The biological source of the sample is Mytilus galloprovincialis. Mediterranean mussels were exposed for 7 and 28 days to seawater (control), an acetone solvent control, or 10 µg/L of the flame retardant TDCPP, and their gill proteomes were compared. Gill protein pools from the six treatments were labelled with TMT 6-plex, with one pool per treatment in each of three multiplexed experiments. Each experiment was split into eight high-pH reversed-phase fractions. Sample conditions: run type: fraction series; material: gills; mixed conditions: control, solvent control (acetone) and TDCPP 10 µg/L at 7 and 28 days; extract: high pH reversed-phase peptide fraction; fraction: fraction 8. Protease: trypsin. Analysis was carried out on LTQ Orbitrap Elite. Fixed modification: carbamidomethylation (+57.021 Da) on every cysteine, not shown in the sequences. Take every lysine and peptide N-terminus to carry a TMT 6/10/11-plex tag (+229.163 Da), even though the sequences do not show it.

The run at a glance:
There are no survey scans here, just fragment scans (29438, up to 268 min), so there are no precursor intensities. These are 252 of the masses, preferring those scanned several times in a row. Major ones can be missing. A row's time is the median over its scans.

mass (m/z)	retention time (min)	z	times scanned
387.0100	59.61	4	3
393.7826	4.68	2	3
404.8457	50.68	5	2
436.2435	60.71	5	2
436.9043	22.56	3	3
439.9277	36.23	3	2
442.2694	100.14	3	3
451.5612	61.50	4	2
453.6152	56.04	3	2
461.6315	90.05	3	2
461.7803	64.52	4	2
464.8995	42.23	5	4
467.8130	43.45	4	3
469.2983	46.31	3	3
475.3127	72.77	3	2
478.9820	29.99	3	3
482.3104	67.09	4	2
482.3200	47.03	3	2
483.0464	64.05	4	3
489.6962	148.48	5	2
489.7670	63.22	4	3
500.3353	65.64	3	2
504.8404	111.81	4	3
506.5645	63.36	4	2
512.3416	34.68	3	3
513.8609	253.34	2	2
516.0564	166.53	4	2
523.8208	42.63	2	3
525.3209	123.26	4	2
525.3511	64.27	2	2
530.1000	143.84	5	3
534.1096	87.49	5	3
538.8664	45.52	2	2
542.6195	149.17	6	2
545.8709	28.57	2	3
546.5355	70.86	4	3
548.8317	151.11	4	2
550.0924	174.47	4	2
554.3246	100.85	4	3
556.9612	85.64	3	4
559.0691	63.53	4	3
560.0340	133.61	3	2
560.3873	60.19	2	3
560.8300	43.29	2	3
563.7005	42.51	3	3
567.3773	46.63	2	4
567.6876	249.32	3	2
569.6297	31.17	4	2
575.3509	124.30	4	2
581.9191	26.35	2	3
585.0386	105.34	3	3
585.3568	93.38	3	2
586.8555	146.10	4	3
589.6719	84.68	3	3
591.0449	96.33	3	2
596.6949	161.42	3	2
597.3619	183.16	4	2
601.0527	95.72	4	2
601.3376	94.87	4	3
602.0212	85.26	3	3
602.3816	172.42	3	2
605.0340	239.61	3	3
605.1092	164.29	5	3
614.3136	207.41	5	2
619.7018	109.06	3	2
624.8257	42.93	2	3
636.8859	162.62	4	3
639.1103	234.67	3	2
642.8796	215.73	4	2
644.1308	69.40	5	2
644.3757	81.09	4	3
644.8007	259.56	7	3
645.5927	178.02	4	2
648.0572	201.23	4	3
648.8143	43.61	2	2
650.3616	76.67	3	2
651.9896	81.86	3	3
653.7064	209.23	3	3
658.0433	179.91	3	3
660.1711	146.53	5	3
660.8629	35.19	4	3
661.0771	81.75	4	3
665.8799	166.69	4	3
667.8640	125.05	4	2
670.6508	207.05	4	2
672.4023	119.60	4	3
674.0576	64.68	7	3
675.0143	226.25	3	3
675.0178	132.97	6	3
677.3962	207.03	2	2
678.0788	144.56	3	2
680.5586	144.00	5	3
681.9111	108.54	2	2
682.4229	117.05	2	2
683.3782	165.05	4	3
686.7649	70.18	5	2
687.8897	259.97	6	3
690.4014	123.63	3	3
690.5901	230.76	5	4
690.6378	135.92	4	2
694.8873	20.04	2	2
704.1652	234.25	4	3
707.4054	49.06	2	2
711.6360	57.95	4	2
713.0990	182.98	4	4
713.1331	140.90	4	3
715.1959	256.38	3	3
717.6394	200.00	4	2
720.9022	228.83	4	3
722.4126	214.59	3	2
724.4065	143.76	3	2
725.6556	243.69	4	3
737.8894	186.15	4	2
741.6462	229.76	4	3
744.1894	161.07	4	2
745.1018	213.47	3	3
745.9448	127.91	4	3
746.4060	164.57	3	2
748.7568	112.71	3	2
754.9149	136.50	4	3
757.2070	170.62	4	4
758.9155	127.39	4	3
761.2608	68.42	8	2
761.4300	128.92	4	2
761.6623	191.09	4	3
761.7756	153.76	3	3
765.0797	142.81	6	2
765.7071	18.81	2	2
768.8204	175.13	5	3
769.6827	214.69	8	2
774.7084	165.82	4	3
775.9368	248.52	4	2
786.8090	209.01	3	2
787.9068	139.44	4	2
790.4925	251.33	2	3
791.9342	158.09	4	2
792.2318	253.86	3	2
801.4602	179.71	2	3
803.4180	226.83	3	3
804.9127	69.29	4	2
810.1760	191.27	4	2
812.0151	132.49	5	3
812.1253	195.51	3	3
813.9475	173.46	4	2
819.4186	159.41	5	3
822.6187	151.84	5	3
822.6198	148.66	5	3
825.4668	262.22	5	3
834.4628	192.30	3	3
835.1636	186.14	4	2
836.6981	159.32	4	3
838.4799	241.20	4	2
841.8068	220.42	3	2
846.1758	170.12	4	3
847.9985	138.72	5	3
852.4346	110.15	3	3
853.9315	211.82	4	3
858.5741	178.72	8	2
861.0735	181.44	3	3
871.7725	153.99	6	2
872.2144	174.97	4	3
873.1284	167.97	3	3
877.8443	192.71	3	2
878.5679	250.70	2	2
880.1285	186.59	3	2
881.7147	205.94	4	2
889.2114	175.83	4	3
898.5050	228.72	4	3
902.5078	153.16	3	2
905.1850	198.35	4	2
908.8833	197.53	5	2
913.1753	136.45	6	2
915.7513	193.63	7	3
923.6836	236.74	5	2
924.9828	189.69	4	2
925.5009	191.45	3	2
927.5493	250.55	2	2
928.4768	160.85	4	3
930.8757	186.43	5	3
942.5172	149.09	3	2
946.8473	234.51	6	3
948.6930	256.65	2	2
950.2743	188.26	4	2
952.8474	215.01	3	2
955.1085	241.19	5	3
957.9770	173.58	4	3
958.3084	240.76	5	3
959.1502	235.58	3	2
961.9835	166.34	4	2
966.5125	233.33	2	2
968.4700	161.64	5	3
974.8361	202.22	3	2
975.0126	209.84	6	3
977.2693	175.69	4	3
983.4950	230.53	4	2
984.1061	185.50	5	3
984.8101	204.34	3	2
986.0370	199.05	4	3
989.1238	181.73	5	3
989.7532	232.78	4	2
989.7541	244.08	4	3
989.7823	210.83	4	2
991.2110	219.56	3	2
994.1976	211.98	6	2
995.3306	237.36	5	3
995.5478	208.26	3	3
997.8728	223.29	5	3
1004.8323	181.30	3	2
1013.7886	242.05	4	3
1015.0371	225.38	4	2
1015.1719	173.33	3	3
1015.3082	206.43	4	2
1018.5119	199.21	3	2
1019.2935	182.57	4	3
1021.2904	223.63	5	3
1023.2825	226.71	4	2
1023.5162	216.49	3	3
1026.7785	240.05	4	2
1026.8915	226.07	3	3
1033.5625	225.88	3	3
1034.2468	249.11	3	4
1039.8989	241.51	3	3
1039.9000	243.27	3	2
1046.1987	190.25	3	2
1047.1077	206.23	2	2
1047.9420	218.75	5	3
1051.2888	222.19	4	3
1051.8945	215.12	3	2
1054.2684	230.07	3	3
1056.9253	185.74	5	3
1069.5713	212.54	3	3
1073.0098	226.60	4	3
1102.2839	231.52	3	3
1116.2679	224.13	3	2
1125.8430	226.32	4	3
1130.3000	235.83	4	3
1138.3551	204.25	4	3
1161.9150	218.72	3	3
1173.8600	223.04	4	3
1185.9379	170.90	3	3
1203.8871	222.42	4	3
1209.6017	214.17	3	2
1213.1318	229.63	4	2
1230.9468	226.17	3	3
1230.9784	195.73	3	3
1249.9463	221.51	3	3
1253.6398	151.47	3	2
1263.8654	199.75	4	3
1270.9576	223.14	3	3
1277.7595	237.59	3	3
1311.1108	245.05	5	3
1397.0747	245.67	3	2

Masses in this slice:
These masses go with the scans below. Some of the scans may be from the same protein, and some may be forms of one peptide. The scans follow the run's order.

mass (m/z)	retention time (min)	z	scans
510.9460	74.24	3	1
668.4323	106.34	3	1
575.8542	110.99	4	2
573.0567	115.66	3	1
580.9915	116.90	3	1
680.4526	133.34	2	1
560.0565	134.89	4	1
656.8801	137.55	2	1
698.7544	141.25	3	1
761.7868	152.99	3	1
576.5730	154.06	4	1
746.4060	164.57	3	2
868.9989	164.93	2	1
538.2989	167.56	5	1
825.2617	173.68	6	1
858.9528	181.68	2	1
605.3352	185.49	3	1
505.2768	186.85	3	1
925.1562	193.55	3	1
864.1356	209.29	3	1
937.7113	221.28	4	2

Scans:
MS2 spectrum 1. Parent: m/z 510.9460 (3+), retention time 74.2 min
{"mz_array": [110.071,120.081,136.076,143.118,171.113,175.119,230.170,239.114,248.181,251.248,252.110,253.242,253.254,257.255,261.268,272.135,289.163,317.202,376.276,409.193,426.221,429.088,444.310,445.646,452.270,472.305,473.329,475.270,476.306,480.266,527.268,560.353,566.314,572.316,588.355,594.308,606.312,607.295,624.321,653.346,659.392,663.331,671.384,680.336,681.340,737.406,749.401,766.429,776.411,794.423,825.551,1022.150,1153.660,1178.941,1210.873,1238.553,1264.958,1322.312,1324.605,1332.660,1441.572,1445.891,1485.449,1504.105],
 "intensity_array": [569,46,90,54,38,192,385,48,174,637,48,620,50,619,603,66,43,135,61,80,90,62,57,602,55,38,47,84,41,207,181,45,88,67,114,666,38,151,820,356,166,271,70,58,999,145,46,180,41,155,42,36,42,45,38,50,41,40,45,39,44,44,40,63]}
Possible identities:
  SYNSILPTHNR - high
From: Cilia- and flagella-associated protein 97 (MGAL_10B037556, A0A8B6G465)
Peak labels: 175.119 is y1+; 289.163 is y2+; 426.221 is y3+; 527.268 is y4+; 624.321 is y5+; 737.406 is y6+; 317.202 is b1+; 480.266 is b2+; 594.308 is b3+; 681.340 is b4+; 794.423 is b5+; 272.135 is y2-NH3+; 409.193 is y3-NH3+; 606.312 is y5-H2O+; 607.295 is y5-NH3+; 663.331 is b4-H2O+; 776.411 is b5-H2O+; 452.270 is a2+; 566.314 is a3+; 653.346 is a4+; 766.429 is a5+; 239.114 is TH internal; 252.110 is HN internal; 110.071 is H immonium; 136.076 is Y immonium; 230.170 is whole tag

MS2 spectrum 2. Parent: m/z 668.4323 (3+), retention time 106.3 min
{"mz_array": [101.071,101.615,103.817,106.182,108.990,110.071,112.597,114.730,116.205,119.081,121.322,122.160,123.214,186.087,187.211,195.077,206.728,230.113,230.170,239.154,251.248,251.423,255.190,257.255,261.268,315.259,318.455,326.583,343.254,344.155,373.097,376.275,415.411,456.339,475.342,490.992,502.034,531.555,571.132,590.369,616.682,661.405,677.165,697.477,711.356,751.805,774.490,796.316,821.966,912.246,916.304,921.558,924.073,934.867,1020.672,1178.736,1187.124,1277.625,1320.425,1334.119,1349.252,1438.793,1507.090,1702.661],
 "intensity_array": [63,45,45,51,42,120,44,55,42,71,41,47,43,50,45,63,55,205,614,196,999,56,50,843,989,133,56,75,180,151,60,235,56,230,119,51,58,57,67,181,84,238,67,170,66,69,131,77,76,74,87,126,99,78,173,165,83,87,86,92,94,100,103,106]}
Possible identities:
  ILLQQSASTVKK - high
From: Succinate-semialdehyde dehydrogenase (MGAL_10B030456, A0A8B6FPV6)
Peak labels: 376.275 is y1+; 1020.672 is y5+; 1178.736 is y7+; 774.490 is y10++; 343.254 is b1+; 456.339 is b2+; 697.477 is b4+; 315.259 is a1+; 101.071 is Q immonium; 230.170 is whole tag

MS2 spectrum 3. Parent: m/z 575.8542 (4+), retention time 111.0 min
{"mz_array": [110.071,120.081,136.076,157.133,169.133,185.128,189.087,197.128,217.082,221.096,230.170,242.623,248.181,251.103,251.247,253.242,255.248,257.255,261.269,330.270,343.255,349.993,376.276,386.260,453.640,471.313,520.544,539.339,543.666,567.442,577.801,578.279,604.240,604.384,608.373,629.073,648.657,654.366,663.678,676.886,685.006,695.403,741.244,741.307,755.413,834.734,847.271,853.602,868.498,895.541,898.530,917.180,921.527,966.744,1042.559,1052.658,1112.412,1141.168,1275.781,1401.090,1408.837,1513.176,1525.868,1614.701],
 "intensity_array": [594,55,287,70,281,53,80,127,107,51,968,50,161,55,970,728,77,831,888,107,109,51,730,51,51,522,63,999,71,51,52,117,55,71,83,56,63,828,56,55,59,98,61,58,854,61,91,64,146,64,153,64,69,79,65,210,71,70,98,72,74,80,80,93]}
Possible identities:
  LQHSKPVIALTDYK - high
From: SH3 domain-containing protein (MGAL_10B073607, A0A8B6HA24)
Peak labels: 376.276 is y1+; 539.339 is y2+; 654.366 is y3+; 755.413 is y4+; 868.498 is y5+; 343.255 is b1+; 471.313 is b2+; 608.373 is b3+; 695.403 is b4+; 1052.658 is b5+; 921.527 is y6-H2O+; 157.133 is IA-CO internal; 169.133 is PV-CO internal; 185.128 is IA internal; 189.087 is TD-CO internal; 197.128 is PV internal; 217.082 is TD internal; 110.071 is H immonium; 136.076 is Y immonium; 230.170 is whole tag

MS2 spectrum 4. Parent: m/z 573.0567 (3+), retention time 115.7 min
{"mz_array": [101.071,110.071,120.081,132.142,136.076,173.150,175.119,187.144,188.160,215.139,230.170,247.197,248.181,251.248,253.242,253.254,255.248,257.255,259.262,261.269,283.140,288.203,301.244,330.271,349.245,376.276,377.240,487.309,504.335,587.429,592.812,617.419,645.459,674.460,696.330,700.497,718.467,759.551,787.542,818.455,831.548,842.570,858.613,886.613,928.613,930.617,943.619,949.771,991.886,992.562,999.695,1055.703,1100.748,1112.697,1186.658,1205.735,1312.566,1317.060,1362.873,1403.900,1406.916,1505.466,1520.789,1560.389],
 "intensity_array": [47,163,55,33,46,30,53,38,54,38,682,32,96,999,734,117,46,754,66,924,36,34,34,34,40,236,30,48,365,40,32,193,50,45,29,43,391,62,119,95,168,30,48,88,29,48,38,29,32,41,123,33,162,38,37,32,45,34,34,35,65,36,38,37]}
Possible identities:
  KSLVLTIQK - high
From: Nuclear migration protein nudC (MGAL_10B074680, A0A8B6GXZ3)
Peak labels: 376.276 is y1+; 504.335 is y2+; 617.419 is y3+; 718.467 is y4+; 831.548 is y5+; 930.617 is y6+; 587.429 is b1+; 674.460 is b2+; 787.542 is b3+; 886.613 is b4+; 999.695 is b5+; 1100.748 is b6+; 487.309 is y2-NH3+; 759.551 is a3+; 858.613 is a4+; 101.071 is Q immonium; 230.170 is whole tag

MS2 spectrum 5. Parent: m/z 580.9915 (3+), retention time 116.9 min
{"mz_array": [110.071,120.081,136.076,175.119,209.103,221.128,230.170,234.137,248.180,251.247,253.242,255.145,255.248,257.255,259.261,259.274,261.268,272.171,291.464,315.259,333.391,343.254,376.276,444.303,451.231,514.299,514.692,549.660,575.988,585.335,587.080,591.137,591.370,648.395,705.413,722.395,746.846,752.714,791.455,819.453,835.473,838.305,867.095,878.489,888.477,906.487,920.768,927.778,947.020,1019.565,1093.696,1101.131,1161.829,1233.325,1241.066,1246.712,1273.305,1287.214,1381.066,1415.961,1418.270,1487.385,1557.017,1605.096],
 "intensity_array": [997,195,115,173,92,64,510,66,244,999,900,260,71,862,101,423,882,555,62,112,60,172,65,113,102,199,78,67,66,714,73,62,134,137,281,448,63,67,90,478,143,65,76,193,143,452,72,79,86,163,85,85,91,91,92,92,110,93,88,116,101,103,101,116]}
Possible identities:
  ITFGGNSLHAIEPR - high
From: Copine C-terminal domain-containing protein (MGAL_10B024749, A0A8B6BPR3)
Peak labels: 175.119 is y1+; 272.171 is y2+; 514.299 is y4+; 585.335 is y5+; 722.395 is y6+; 835.473 is y7+; 343.254 is b1+; 444.303 is b2+; 591.370 is b3+; 648.395 is b4+; 705.413 is b5+; 819.453 is b6+; 906.487 is b7+; 1019.565 is b8+; 255.145 is y2-NH3+; 888.477 is b7-H2O+; 315.259 is a1+; 878.489 is a7+; 209.103 is HA internal; 451.231 is HAIE internal; 110.071 is H immonium; 120.081 is F immonium; 230.170 is whole tag

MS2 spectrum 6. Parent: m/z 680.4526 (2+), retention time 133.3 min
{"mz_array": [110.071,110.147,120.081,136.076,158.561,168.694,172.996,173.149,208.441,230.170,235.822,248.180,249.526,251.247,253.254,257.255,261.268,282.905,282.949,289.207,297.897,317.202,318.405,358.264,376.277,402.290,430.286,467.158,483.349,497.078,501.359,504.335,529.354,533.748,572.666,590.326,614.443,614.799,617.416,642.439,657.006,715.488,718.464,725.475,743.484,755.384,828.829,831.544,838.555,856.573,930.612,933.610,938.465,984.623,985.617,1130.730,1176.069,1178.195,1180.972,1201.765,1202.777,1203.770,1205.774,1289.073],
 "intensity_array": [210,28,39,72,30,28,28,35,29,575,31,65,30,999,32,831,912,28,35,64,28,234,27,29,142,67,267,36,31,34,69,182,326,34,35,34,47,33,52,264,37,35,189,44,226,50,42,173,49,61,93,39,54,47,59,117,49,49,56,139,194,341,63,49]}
Relative to scan 4, this peptide measures about 357.26 Da lighter. Recurring here: that scan's y1+, y2+, y3+, y4+, y5+ and y6+. Shifted by that mass: scan 4's b2+ to 317.202 (b1+ here), b3+ to 430.286 (b2+ here), b4+ to 529.354 (b3+ here), b5+ to 642.439 (b4+ here), b6+ to 743.484 (b5+ here).
Possible identities:
  SLVLTIQK - high
From: Nuclear migration protein nudC (MGAL_10B074680, A0A8B6GXZ3)
Peak labels: 376.277 is y1+; 504.335 is y2+; 617.416 is y3+; 718.464 is y4+; 831.544 is y5+; 930.612 is y6+; 317.202 is b1+; 430.286 is b2+; 529.354 is b3+; 642.439 is b4+; 743.484 is b5+; 856.573 is b6+; 984.623 is b7+; 358.264 is y1-H2O+; 725.475 is b5-H2O+; 838.555 is b6-H2O+; 289.207 is a1+; 402.290 is a2+; 501.359 is a3+; 614.443 is a4+; 715.488 is a5+; 230.170 is whole tag

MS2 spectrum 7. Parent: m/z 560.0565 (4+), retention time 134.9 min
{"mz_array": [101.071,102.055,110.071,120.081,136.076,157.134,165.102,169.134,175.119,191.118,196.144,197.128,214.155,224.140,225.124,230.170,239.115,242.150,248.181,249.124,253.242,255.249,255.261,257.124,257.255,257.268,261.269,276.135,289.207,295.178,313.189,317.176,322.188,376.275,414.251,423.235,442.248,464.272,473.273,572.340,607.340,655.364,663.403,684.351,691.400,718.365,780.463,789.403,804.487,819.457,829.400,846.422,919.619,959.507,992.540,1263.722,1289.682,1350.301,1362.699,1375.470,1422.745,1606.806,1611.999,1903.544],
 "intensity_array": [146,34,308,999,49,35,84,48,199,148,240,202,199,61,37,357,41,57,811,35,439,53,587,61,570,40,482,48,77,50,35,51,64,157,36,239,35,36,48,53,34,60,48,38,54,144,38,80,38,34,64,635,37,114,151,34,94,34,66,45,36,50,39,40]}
Possible identities:
  QLAFQNLSFLGAGTHTFR - fairly high
From: Uncharacterized protein (MGAL_10B026612, A0A8B6GEI5)
Peak labels: 175.119 is y1+; 322.188 is y2+; 423.235 is y3+; 718.365 is y6+; 789.403 is y7+; 846.422 is y8+; 959.507 is y9+; 829.400 is y8-NH3+; 242.150 is LGA internal; 101.071 is Q immonium; 110.071 is H immonium; 120.081 is F immonium; 230.170 is whole tag

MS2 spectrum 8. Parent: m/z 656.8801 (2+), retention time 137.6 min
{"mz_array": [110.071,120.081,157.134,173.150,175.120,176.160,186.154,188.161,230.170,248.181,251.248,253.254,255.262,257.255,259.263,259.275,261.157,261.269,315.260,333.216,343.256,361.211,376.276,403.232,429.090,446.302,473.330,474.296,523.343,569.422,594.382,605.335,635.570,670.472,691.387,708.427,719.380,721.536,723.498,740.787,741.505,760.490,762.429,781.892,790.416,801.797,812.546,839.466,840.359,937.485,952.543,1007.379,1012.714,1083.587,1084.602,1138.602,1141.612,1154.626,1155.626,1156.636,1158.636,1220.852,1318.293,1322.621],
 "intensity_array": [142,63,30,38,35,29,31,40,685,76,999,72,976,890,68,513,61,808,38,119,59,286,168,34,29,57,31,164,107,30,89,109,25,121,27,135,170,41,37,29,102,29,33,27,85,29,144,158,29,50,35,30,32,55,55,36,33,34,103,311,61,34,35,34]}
Possible identities:
  MIMNAFK - high
From: Nuclear migration protein nudC (MGAL_10B074680, A0A8B6GXZ3)
Peak labels: 376.276 is y1+; 523.343 is y2+; 594.382 is y3+; 708.427 is y4+; 839.466 is y5+; 952.543 is y6+; 361.211 is b1+; 474.296 is b2+; 605.335 is b3+; 719.380 is b4+; 790.416 is b5+; 937.485 is b6+; 333.216 is a1+; 446.302 is a2+; 691.387 is a4+; 120.081 is F immonium; 230.170 is whole tag

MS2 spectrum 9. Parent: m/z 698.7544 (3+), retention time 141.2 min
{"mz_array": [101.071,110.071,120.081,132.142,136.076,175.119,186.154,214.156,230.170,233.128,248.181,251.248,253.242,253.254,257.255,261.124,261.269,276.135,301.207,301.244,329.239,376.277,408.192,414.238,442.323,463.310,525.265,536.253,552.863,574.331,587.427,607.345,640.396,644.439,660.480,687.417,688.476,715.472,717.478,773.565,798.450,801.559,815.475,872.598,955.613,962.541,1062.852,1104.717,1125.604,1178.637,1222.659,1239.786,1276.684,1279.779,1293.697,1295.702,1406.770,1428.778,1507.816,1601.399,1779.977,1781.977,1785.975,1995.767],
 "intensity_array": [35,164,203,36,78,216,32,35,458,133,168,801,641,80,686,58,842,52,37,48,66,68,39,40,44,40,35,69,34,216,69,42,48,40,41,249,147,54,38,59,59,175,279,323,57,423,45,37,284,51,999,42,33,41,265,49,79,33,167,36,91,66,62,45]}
Possible identities:
  KTLAPYFQLTQAVR - high
From: 26S proteasome regulatory subunit RPN3 (MGAL_10B088474, A0A8B6GHX0)
Peak labels: 175.119 is y1+; 574.331 is y5+; 687.417 is y6+; 815.475 is y7+; 962.541 is y8+; 1125.604 is y9+; 1222.659 is y10+; 1293.697 is y11+; 1406.770 is y12+; 1507.816 is y13+; 587.427 is b1+; 688.476 is b2+; 801.559 is b3+; 872.598 is b4+; 1279.779 is b7+; 640.396 is b7++; 798.450 is y7-NH3+; 660.480 is a2+; 773.565 is a3+; 233.128 is PY-CO internal; 261.124 is PY internal; 276.135 is FQ internal; 408.192 is PYF internal; 414.238 is LTQA internal; 536.253 is PYFQ internal; 101.071 is Q immonium; 120.081 is F immonium; 136.076 is Y immonium; 230.170 is whole tag

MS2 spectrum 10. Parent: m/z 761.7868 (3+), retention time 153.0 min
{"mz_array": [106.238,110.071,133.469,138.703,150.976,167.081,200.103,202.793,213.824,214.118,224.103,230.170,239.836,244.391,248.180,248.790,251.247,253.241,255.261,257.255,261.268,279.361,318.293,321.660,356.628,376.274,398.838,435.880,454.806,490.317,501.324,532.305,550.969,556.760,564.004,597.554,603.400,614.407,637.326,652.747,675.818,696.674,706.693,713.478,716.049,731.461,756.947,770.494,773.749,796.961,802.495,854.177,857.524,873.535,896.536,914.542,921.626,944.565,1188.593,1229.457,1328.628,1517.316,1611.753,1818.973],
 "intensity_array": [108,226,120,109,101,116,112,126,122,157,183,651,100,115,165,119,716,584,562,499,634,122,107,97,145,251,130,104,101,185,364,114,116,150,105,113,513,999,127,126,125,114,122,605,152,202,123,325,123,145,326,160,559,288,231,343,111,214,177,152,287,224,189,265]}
Possible identities:
  TVAIVGSGPSGLAAAAQLNK - high
From: Glutamate synthase (NADPH/NADH) (MGAL_10B036620, A0A8B6CAD4)
Peak labels: 376.274 is y1+; 490.317 is y2+; 603.400 is y3+; 731.461 is y4+; 802.495 is y5+; 873.535 is y6+; 944.565 is y7+; 501.324 is b3+; 614.407 is b4+; 713.478 is b5+; 770.494 is b6+; 857.524 is b7+; 914.542 is b8+; 896.536 is b8-H2O+; 214.118 is AAA internal; 230.170 is whole tag

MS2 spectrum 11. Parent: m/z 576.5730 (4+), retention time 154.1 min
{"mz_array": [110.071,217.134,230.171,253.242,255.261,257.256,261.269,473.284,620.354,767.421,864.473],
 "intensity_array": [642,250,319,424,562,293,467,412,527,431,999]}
Possible identities:
  AWDKEHTLPFFALGGR - fairly high
From: Mannosyl-oligosaccharide glucosidase (MGAL_10B082027, A0A8B6FVC7)
Peak labels: 473.284 is y5+; 620.354 is y6+; 767.421 is y7+; 864.473 is y8+; 110.071 is H immonium; 230.171 is whole tag

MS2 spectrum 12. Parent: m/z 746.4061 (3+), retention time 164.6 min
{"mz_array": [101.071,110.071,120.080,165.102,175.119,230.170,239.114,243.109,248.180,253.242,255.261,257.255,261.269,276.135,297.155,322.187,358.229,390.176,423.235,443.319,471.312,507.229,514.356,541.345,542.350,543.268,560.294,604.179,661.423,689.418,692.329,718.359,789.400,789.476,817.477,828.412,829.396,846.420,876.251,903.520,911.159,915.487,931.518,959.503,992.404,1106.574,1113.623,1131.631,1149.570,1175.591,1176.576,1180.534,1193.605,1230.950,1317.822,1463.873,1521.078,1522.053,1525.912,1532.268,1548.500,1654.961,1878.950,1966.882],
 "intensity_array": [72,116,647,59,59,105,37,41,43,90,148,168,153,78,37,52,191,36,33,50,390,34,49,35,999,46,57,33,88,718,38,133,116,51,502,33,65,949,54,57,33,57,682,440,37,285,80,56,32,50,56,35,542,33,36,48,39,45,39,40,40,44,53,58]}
The same neutral mass as scan 7, in a different charge state, but 30 min later. The peaks in common include that scan's y1+, y2+, y3+, y6+, y7+, y8+ and y9+.
Possible identities:
  QLAFQNLSFLGAGTHTFR - high
From: Uncharacterized protein (MGAL_10B026612, A0A8B6GEI5)
Peak labels: 175.119 is y1+; 322.187 is y2+; 423.235 is y3+; 560.294 is y4+; 718.359 is y6+; 789.400 is y7+; 846.420 is y8+; 959.503 is y9+; 1106.574 is y10+; 1193.605 is y11+; 358.229 is b1+; 471.312 is b2+; 542.350 is b3+; 689.418 is b4+; 817.477 is b5+; 931.518 is b6+; 1131.631 is b8+; 543.268 is y4-NH3+; 828.412 is y8-H2O+; 829.396 is y8-NH3+; 1175.591 is y11-H2O+; 1176.576 is y11-NH3+; 1113.623 is b8-H2O+; 443.319 is a2+; 514.356 is a3+; 661.423 is a4+; 789.476 is a5+; 903.520 is a6+; 239.114 is TH internal; 243.109 is QN internal; 276.135 is FQ internal; 390.176 is FQN internal; 101.071 is Q immonium; 110.071 is H immonium; 120.080 is F immonium; 230.170 is whole tag

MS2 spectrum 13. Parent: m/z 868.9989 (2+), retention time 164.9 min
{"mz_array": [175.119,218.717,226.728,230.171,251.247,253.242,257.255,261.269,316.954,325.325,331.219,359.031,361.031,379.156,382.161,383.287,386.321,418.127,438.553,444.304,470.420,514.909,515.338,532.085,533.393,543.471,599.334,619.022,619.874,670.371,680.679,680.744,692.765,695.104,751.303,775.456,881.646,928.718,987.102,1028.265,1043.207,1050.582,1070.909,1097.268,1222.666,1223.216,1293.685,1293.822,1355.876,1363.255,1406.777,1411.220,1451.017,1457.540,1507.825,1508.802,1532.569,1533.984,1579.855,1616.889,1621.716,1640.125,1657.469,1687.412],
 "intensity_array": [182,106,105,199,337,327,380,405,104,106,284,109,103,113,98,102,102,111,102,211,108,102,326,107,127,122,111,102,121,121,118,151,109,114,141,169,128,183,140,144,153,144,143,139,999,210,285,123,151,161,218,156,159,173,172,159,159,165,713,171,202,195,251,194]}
Compared with scan 9, this peptide measures about 357.26 Da lighter. Recurring here: scan 9's y1+, y10+, y11+ and y12+. Shifted by that mass: scan 9's b2+ to 331.219 (b1+ here), b3+ to 444.304 (b2+ here), b4+ to 515.338 (b3+ here).
Possible identities:
  TLAPYFQLTQAVR - high
From: 26S proteasome regulatory subunit RPN3 (MGAL_10B088474, A0A8B6GHX0)
Peak labels: 175.119 is y1+; 1222.666 is y10+; 1293.685 is y11+; 1406.777 is y12+; 331.219 is b1+; 444.304 is b2+; 515.338 is b3+; 775.456 is b5+; 1050.582 is b7+; 230.171 is whole tag

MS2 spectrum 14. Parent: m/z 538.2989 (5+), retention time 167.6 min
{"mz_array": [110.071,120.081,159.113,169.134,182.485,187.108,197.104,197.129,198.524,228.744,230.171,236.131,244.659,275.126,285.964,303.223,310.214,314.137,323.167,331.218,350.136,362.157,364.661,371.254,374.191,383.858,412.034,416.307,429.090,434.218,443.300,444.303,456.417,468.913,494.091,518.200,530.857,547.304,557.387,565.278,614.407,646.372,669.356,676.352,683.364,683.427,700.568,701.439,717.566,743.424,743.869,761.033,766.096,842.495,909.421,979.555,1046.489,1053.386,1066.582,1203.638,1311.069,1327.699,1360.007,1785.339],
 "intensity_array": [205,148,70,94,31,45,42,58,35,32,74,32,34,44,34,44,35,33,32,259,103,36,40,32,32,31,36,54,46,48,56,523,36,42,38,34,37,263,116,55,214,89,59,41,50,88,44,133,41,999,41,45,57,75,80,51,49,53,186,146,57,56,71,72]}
Possible identities:
  TLLGSVSDFVVHHSHVPVLVCR - high
From: UspA domain-containing protein (MGAL_10B072729, A0A8B6GM25)
Peak labels: 434.218 is y3+; 547.304 is y4+; 646.372 is y5+; 743.424 is y6+; 842.495 is y7+; 979.555 is y8+; 1066.582 is y9+; 1203.638 is y10+; 331.218 is b1+; 444.303 is b2+; 557.387 is b3+; 614.407 is b4+; 701.439 is b5+; 683.427 is b5-H2O+; 303.223 is a1+; 416.307 is a2+; 159.113 is SV-CO internal; 169.134 is VP-CO internal; 187.108 is SV internal; 197.129 is VP internal; 275.126 is HH internal; 310.214 is PVL internal; 350.136 is SDF internal; 362.157 is HHS internal; 374.191 is VHH internal; 110.071 is H immonium; 120.081 is F immonium; 230.171 is whole tag

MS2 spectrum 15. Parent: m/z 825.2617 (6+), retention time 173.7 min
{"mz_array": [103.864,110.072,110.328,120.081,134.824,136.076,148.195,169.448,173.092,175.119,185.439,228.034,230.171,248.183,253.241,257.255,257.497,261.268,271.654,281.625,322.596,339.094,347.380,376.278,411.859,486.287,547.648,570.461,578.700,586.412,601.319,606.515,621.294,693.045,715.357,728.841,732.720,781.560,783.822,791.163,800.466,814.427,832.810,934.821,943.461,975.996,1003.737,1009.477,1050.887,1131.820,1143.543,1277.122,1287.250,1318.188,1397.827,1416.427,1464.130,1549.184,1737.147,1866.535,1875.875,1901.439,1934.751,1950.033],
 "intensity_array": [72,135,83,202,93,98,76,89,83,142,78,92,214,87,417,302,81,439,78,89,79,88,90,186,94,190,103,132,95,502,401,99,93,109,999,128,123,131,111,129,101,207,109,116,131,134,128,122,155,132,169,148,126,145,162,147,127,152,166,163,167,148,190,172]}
Possible identities:
  ANADNVEAEFVVESAEKPGHAICEFAQKHDATFIVTGTR - low
From: UspA domain-containing protein (MGAL_10B072729, A0A8B6GM25), if the peptide is right
Peak labels: 175.119 is y1+; 486.287 is b3+; 601.319 is b4+; 715.357 is b5+; 814.427 is b6+; 943.461 is b7+; 1143.543 is b9+; 110.072 is H immonium; 120.081 is F immonium; 230.171 is whole tag

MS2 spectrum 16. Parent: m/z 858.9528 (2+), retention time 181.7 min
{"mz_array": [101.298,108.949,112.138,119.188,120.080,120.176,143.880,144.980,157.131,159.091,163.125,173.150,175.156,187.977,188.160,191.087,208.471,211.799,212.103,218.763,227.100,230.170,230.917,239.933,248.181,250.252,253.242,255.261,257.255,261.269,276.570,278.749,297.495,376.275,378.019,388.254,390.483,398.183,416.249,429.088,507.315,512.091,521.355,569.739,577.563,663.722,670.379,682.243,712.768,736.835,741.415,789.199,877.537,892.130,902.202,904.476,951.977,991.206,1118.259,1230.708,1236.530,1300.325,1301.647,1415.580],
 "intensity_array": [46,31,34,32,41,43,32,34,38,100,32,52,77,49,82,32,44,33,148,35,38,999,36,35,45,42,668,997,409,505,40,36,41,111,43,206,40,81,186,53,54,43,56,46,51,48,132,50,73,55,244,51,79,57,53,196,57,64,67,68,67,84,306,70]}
Possible identities:
  WPNWYAYMK - high
From: Uncharacterized protein (MGAL_10B026612, A0A8B6GEI5)
Peak labels: 376.275 is y1+; 507.315 is y2+; 670.379 is y3+; 741.415 is y4+; 904.476 is y5+; 1301.647 is y8+; 416.249 is b1+; 388.254 is a1+; 159.091 is W immonium; 230.170 is whole tag

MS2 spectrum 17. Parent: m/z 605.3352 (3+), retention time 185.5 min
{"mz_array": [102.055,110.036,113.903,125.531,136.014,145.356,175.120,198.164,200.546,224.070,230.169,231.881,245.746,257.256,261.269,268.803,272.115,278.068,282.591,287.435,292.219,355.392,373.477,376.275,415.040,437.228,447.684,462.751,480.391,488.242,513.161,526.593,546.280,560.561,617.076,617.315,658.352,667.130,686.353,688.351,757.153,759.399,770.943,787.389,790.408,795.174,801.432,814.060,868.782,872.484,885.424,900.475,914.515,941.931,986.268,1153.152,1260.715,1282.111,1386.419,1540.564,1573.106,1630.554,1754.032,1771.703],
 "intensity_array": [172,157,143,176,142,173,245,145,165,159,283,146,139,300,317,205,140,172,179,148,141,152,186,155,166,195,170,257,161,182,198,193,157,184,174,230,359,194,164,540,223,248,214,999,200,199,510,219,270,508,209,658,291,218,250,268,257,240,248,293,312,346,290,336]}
Possible identities:
  AGWNELLIAAFSHR - high
From: Retinoid X receptor alpha (MGAL_10B092503, A0A8B6BRQ6)
Peak labels: 175.120 is y1+; 546.280 is y4+; 617.315 is y5+; 688.351 is y6+; 801.432 is y7+; 914.515 is y8+; 658.352 is b4+; 787.389 is b5+; 900.475 is b6+; 759.399 is a5+; 872.484 is a6+; 102.055 is E immonium; 230.169 is whole tag

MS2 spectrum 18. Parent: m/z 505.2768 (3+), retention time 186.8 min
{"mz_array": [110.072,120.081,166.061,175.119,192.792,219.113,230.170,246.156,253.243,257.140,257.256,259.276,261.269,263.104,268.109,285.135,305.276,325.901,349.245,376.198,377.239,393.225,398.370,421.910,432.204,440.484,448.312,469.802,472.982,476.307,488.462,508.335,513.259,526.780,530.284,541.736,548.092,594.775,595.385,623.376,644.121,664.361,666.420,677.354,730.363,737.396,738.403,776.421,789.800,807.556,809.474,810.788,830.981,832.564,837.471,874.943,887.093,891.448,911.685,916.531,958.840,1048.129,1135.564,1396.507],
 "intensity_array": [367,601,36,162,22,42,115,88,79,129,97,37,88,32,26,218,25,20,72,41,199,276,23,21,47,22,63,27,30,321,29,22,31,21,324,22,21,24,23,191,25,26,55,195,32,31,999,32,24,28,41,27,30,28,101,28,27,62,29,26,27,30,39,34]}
Possible identities:
  FVFDVFHFAR - high
From: UDP-N-acetylglucosamine diphosphorylase (MGAL_10B049153, A0A8B6DNN5)
Peak labels: 175.119 is y1+; 246.156 is y2+; 393.225 is y3+; 530.284 is y4+; 677.354 is y5+; 776.421 is y6+; 891.448 is y7+; 377.239 is b1+; 476.307 is b2+; 623.376 is b3+; 738.403 is b4+; 837.471 is b5+; 376.198 is y3-NH3+; 513.259 is y4-NH3+; 349.245 is a1+; 448.312 is a2+; 595.385 is a3+; 809.474 is a5+; 219.113 is FA internal; 257.140 is FH-CO internal; 263.104 is FD internal; 285.135 is FH internal; 432.204 is FHF internal; 110.072 is H immonium; 120.081 is F immonium; 230.170 is whole tag

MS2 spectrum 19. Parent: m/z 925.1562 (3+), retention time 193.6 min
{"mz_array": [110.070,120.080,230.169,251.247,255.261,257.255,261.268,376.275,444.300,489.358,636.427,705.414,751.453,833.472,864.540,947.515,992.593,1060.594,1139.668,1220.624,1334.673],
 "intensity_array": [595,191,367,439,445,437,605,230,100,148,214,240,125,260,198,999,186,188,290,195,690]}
Possible identities:
  LTFNAGNICNHYFQLDFLK - high
From: UDP-N-acetylglucosamine diphosphorylase (MGAL_10B049153, A0A8B6DNN5)
Peak labels: 376.275 is y1+; 489.358 is y2+; 636.427 is y3+; 751.453 is y4+; 864.540 is y5+; 992.593 is y6+; 1139.668 is y7+; 444.300 is b2+; 705.414 is b4+; 833.472 is b6+; 947.515 is b7+; 1060.594 is b8+; 1220.624 is b9+; 1334.673 is b10+; 110.070 is H immonium; 120.080 is F immonium; 230.169 is whole tag

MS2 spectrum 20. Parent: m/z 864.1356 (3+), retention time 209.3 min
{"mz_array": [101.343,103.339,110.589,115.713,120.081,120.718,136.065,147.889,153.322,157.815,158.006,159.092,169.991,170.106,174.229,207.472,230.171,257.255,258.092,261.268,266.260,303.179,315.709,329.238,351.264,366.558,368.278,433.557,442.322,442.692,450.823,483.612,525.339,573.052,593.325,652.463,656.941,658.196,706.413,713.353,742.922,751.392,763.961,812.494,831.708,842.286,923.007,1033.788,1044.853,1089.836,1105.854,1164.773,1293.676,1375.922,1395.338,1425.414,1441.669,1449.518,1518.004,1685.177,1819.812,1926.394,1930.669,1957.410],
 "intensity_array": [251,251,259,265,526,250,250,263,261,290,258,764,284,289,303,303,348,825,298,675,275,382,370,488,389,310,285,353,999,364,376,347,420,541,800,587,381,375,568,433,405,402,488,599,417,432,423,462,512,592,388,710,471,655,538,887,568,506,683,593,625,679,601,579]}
Possible identities:
  VIPLCQAWTPGGDLFIGCK - fairly high
From: Cilia- and flagella-associated protein 43 (MGAL_10B058930, A0A8B6DYY6)
Peak labels: 593.325 is y3+; 706.413 is y4+; 329.238 is b1+; 442.322 is b2+; 652.463 is b4+; 812.494 is b5+; 120.081 is F immonium; 159.092 is W immonium; 230.171 is whole tag

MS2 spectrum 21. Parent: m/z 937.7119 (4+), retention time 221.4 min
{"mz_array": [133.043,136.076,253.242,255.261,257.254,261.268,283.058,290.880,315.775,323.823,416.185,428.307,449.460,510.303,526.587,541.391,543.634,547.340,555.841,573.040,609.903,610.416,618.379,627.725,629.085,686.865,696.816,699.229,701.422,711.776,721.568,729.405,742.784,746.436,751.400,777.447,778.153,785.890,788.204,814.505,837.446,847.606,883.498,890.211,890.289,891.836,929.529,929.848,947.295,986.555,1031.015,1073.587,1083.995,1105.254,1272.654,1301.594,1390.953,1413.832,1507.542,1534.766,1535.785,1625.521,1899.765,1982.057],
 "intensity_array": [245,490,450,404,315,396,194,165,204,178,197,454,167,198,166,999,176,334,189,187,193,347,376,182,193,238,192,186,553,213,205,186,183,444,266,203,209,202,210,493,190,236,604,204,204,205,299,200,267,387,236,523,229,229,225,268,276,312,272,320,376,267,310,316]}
Possible identities:
  VVICLDGSQYAEDAYNWYVQNFHQAGNK - fairly high
From: UspA domain-containing protein (MGAL_10B072729, A0A8B6GM25)
Peak labels: 547.340 is y3+; 618.379 is y4+; 746.436 is y5+; 883.498 is y6+; 1272.654 is y9+; 428.307 is b2+; 541.391 is b3+; 701.422 is b4+; 814.505 is b5+; 929.529 is b6+; 986.555 is b7+; 1073.587 is b8+; 729.405 is y5-NH3+; 133.043 is C(cam) immonium; 136.076 is Y immonium

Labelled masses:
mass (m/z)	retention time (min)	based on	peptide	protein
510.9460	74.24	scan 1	SYNSILPTHNR	Cilia- and flagella-associated protein 97 (A0A8B6G465)
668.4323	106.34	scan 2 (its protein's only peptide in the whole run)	ILLQQSASTVKK	Succinate-semialdehyde dehydrogenase (A0A8B6FPV6) (rests on one peptide)
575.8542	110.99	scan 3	LQHSKPVIALTDYK	SH3 domain-containing protein (A0A8B6HA24)
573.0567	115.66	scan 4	KSLVLTIQK	Nuclear migration protein nudC (A0A8B6GXZ3)
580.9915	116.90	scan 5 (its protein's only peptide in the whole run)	ITFGGNSLHAIEPR	Copine C-terminal domain-containing protein (A0A8B6BPR3) (rests on one peptide)
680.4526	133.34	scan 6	SLVLTIQK	Nuclear migration protein nudC (A0A8B6GXZ3)
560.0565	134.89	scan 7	QLAFQNLSFLGAGTHTFR	Uncharacterized protein (A0A8B6GEI5)
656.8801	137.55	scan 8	MIMNAFK	Nuclear migration protein nudC (A0A8B6GXZ3)
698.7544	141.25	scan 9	KTLAPYFQLTQAVR	26S proteasome regulatory subunit RPN3 (A0A8B6GHX0)
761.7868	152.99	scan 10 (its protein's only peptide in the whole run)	TVAIVGSGPSGLAAAAQLNK	Glutamate synthase (NADPH/NADH) (A0A8B6CAD4) (rests on one peptide)
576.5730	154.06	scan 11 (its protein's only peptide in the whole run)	AWDKEHTLPFFALGGR	Mannosyl-oligosaccharide glucosidase (A0A8B6FVC7) (rests on one peptide)
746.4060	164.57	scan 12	QLAFQNLSFLGAGTHTFR	Uncharacterized protein (A0A8B6GEI5)
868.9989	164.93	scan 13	TLAPYFQLTQAVR	26S proteasome regulatory subunit RPN3 (A0A8B6GHX0)
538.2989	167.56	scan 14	TLLGSVSDFVVHHSHVPVLVCR	UspA domain-containing protein (A0A8B6GM25)
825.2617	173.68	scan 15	ANADNVEAEFVVESAEKPGHAICEFAQKHDATFIVTGTR (uncertain)	UspA domain-containing protein (A0A8B6GM25), if the peptide is right
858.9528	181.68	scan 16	WPNWYAYMK	Uncharacterized protein (A0A8B6GEI5)
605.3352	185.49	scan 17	AGWNELLIAAFSHR	Retinoid X receptor alpha (A0A8B6BRQ6)
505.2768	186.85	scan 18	FVFDVFHFAR	UDP-N-acetylglucosamine diphosphorylase (A0A8B6DNN5)
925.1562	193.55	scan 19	LTFNAGNICNHYFQLDFLK	UDP-N-acetylglucosamine diphosphorylase (A0A8B6DNN5)
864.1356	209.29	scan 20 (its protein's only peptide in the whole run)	VIPLCQAWTPGGDLFIGCK	Cilia- and flagella-associated protein 43 (A0A8B6DYY6) (rests on one peptide)
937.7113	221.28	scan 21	VVICLDGSQYAEDAYNWYVQNFHQAGNK	UspA domain-containing protein (A0A8B6GM25)

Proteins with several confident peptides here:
- Scans 4, 6 and 8: 3 peptides of Nuclear migration protein nudC (MGAL_10B074680, A0A8B6GXZ3). These scans cover residues 51-57 and 241-249 of its 333 residues.
- Scans 7, 12 and 16: 2 peptides of Uncharacterized protein (MGAL_10B026612, A0A8B6GEI5). These scans cover residues 306-323 and 327-335 of its 449 residues.
- Scans 9 and 13: 2 peptides of 26S proteasome regulatory subunit RPN3 (MGAL_10B088474, A0A8B6GHX0). These scans cover residues 361-374 of its 540 residues.
- Scans 14 and 21: 2 peptides of UspA domain-containing protein (MGAL_10B072729, A0A8B6GM25). These scans cover residues 4-31 and 120-141 of its 146 residues. Scan 15 may belong here too.
- Scans 18 and 19: 2 peptides of UDP-N-acetylglucosamine diphosphorylase (MGAL_10B049153, A0A8B6DNN5). These scans cover residues 330-348 and 391-400 of its 519 residues.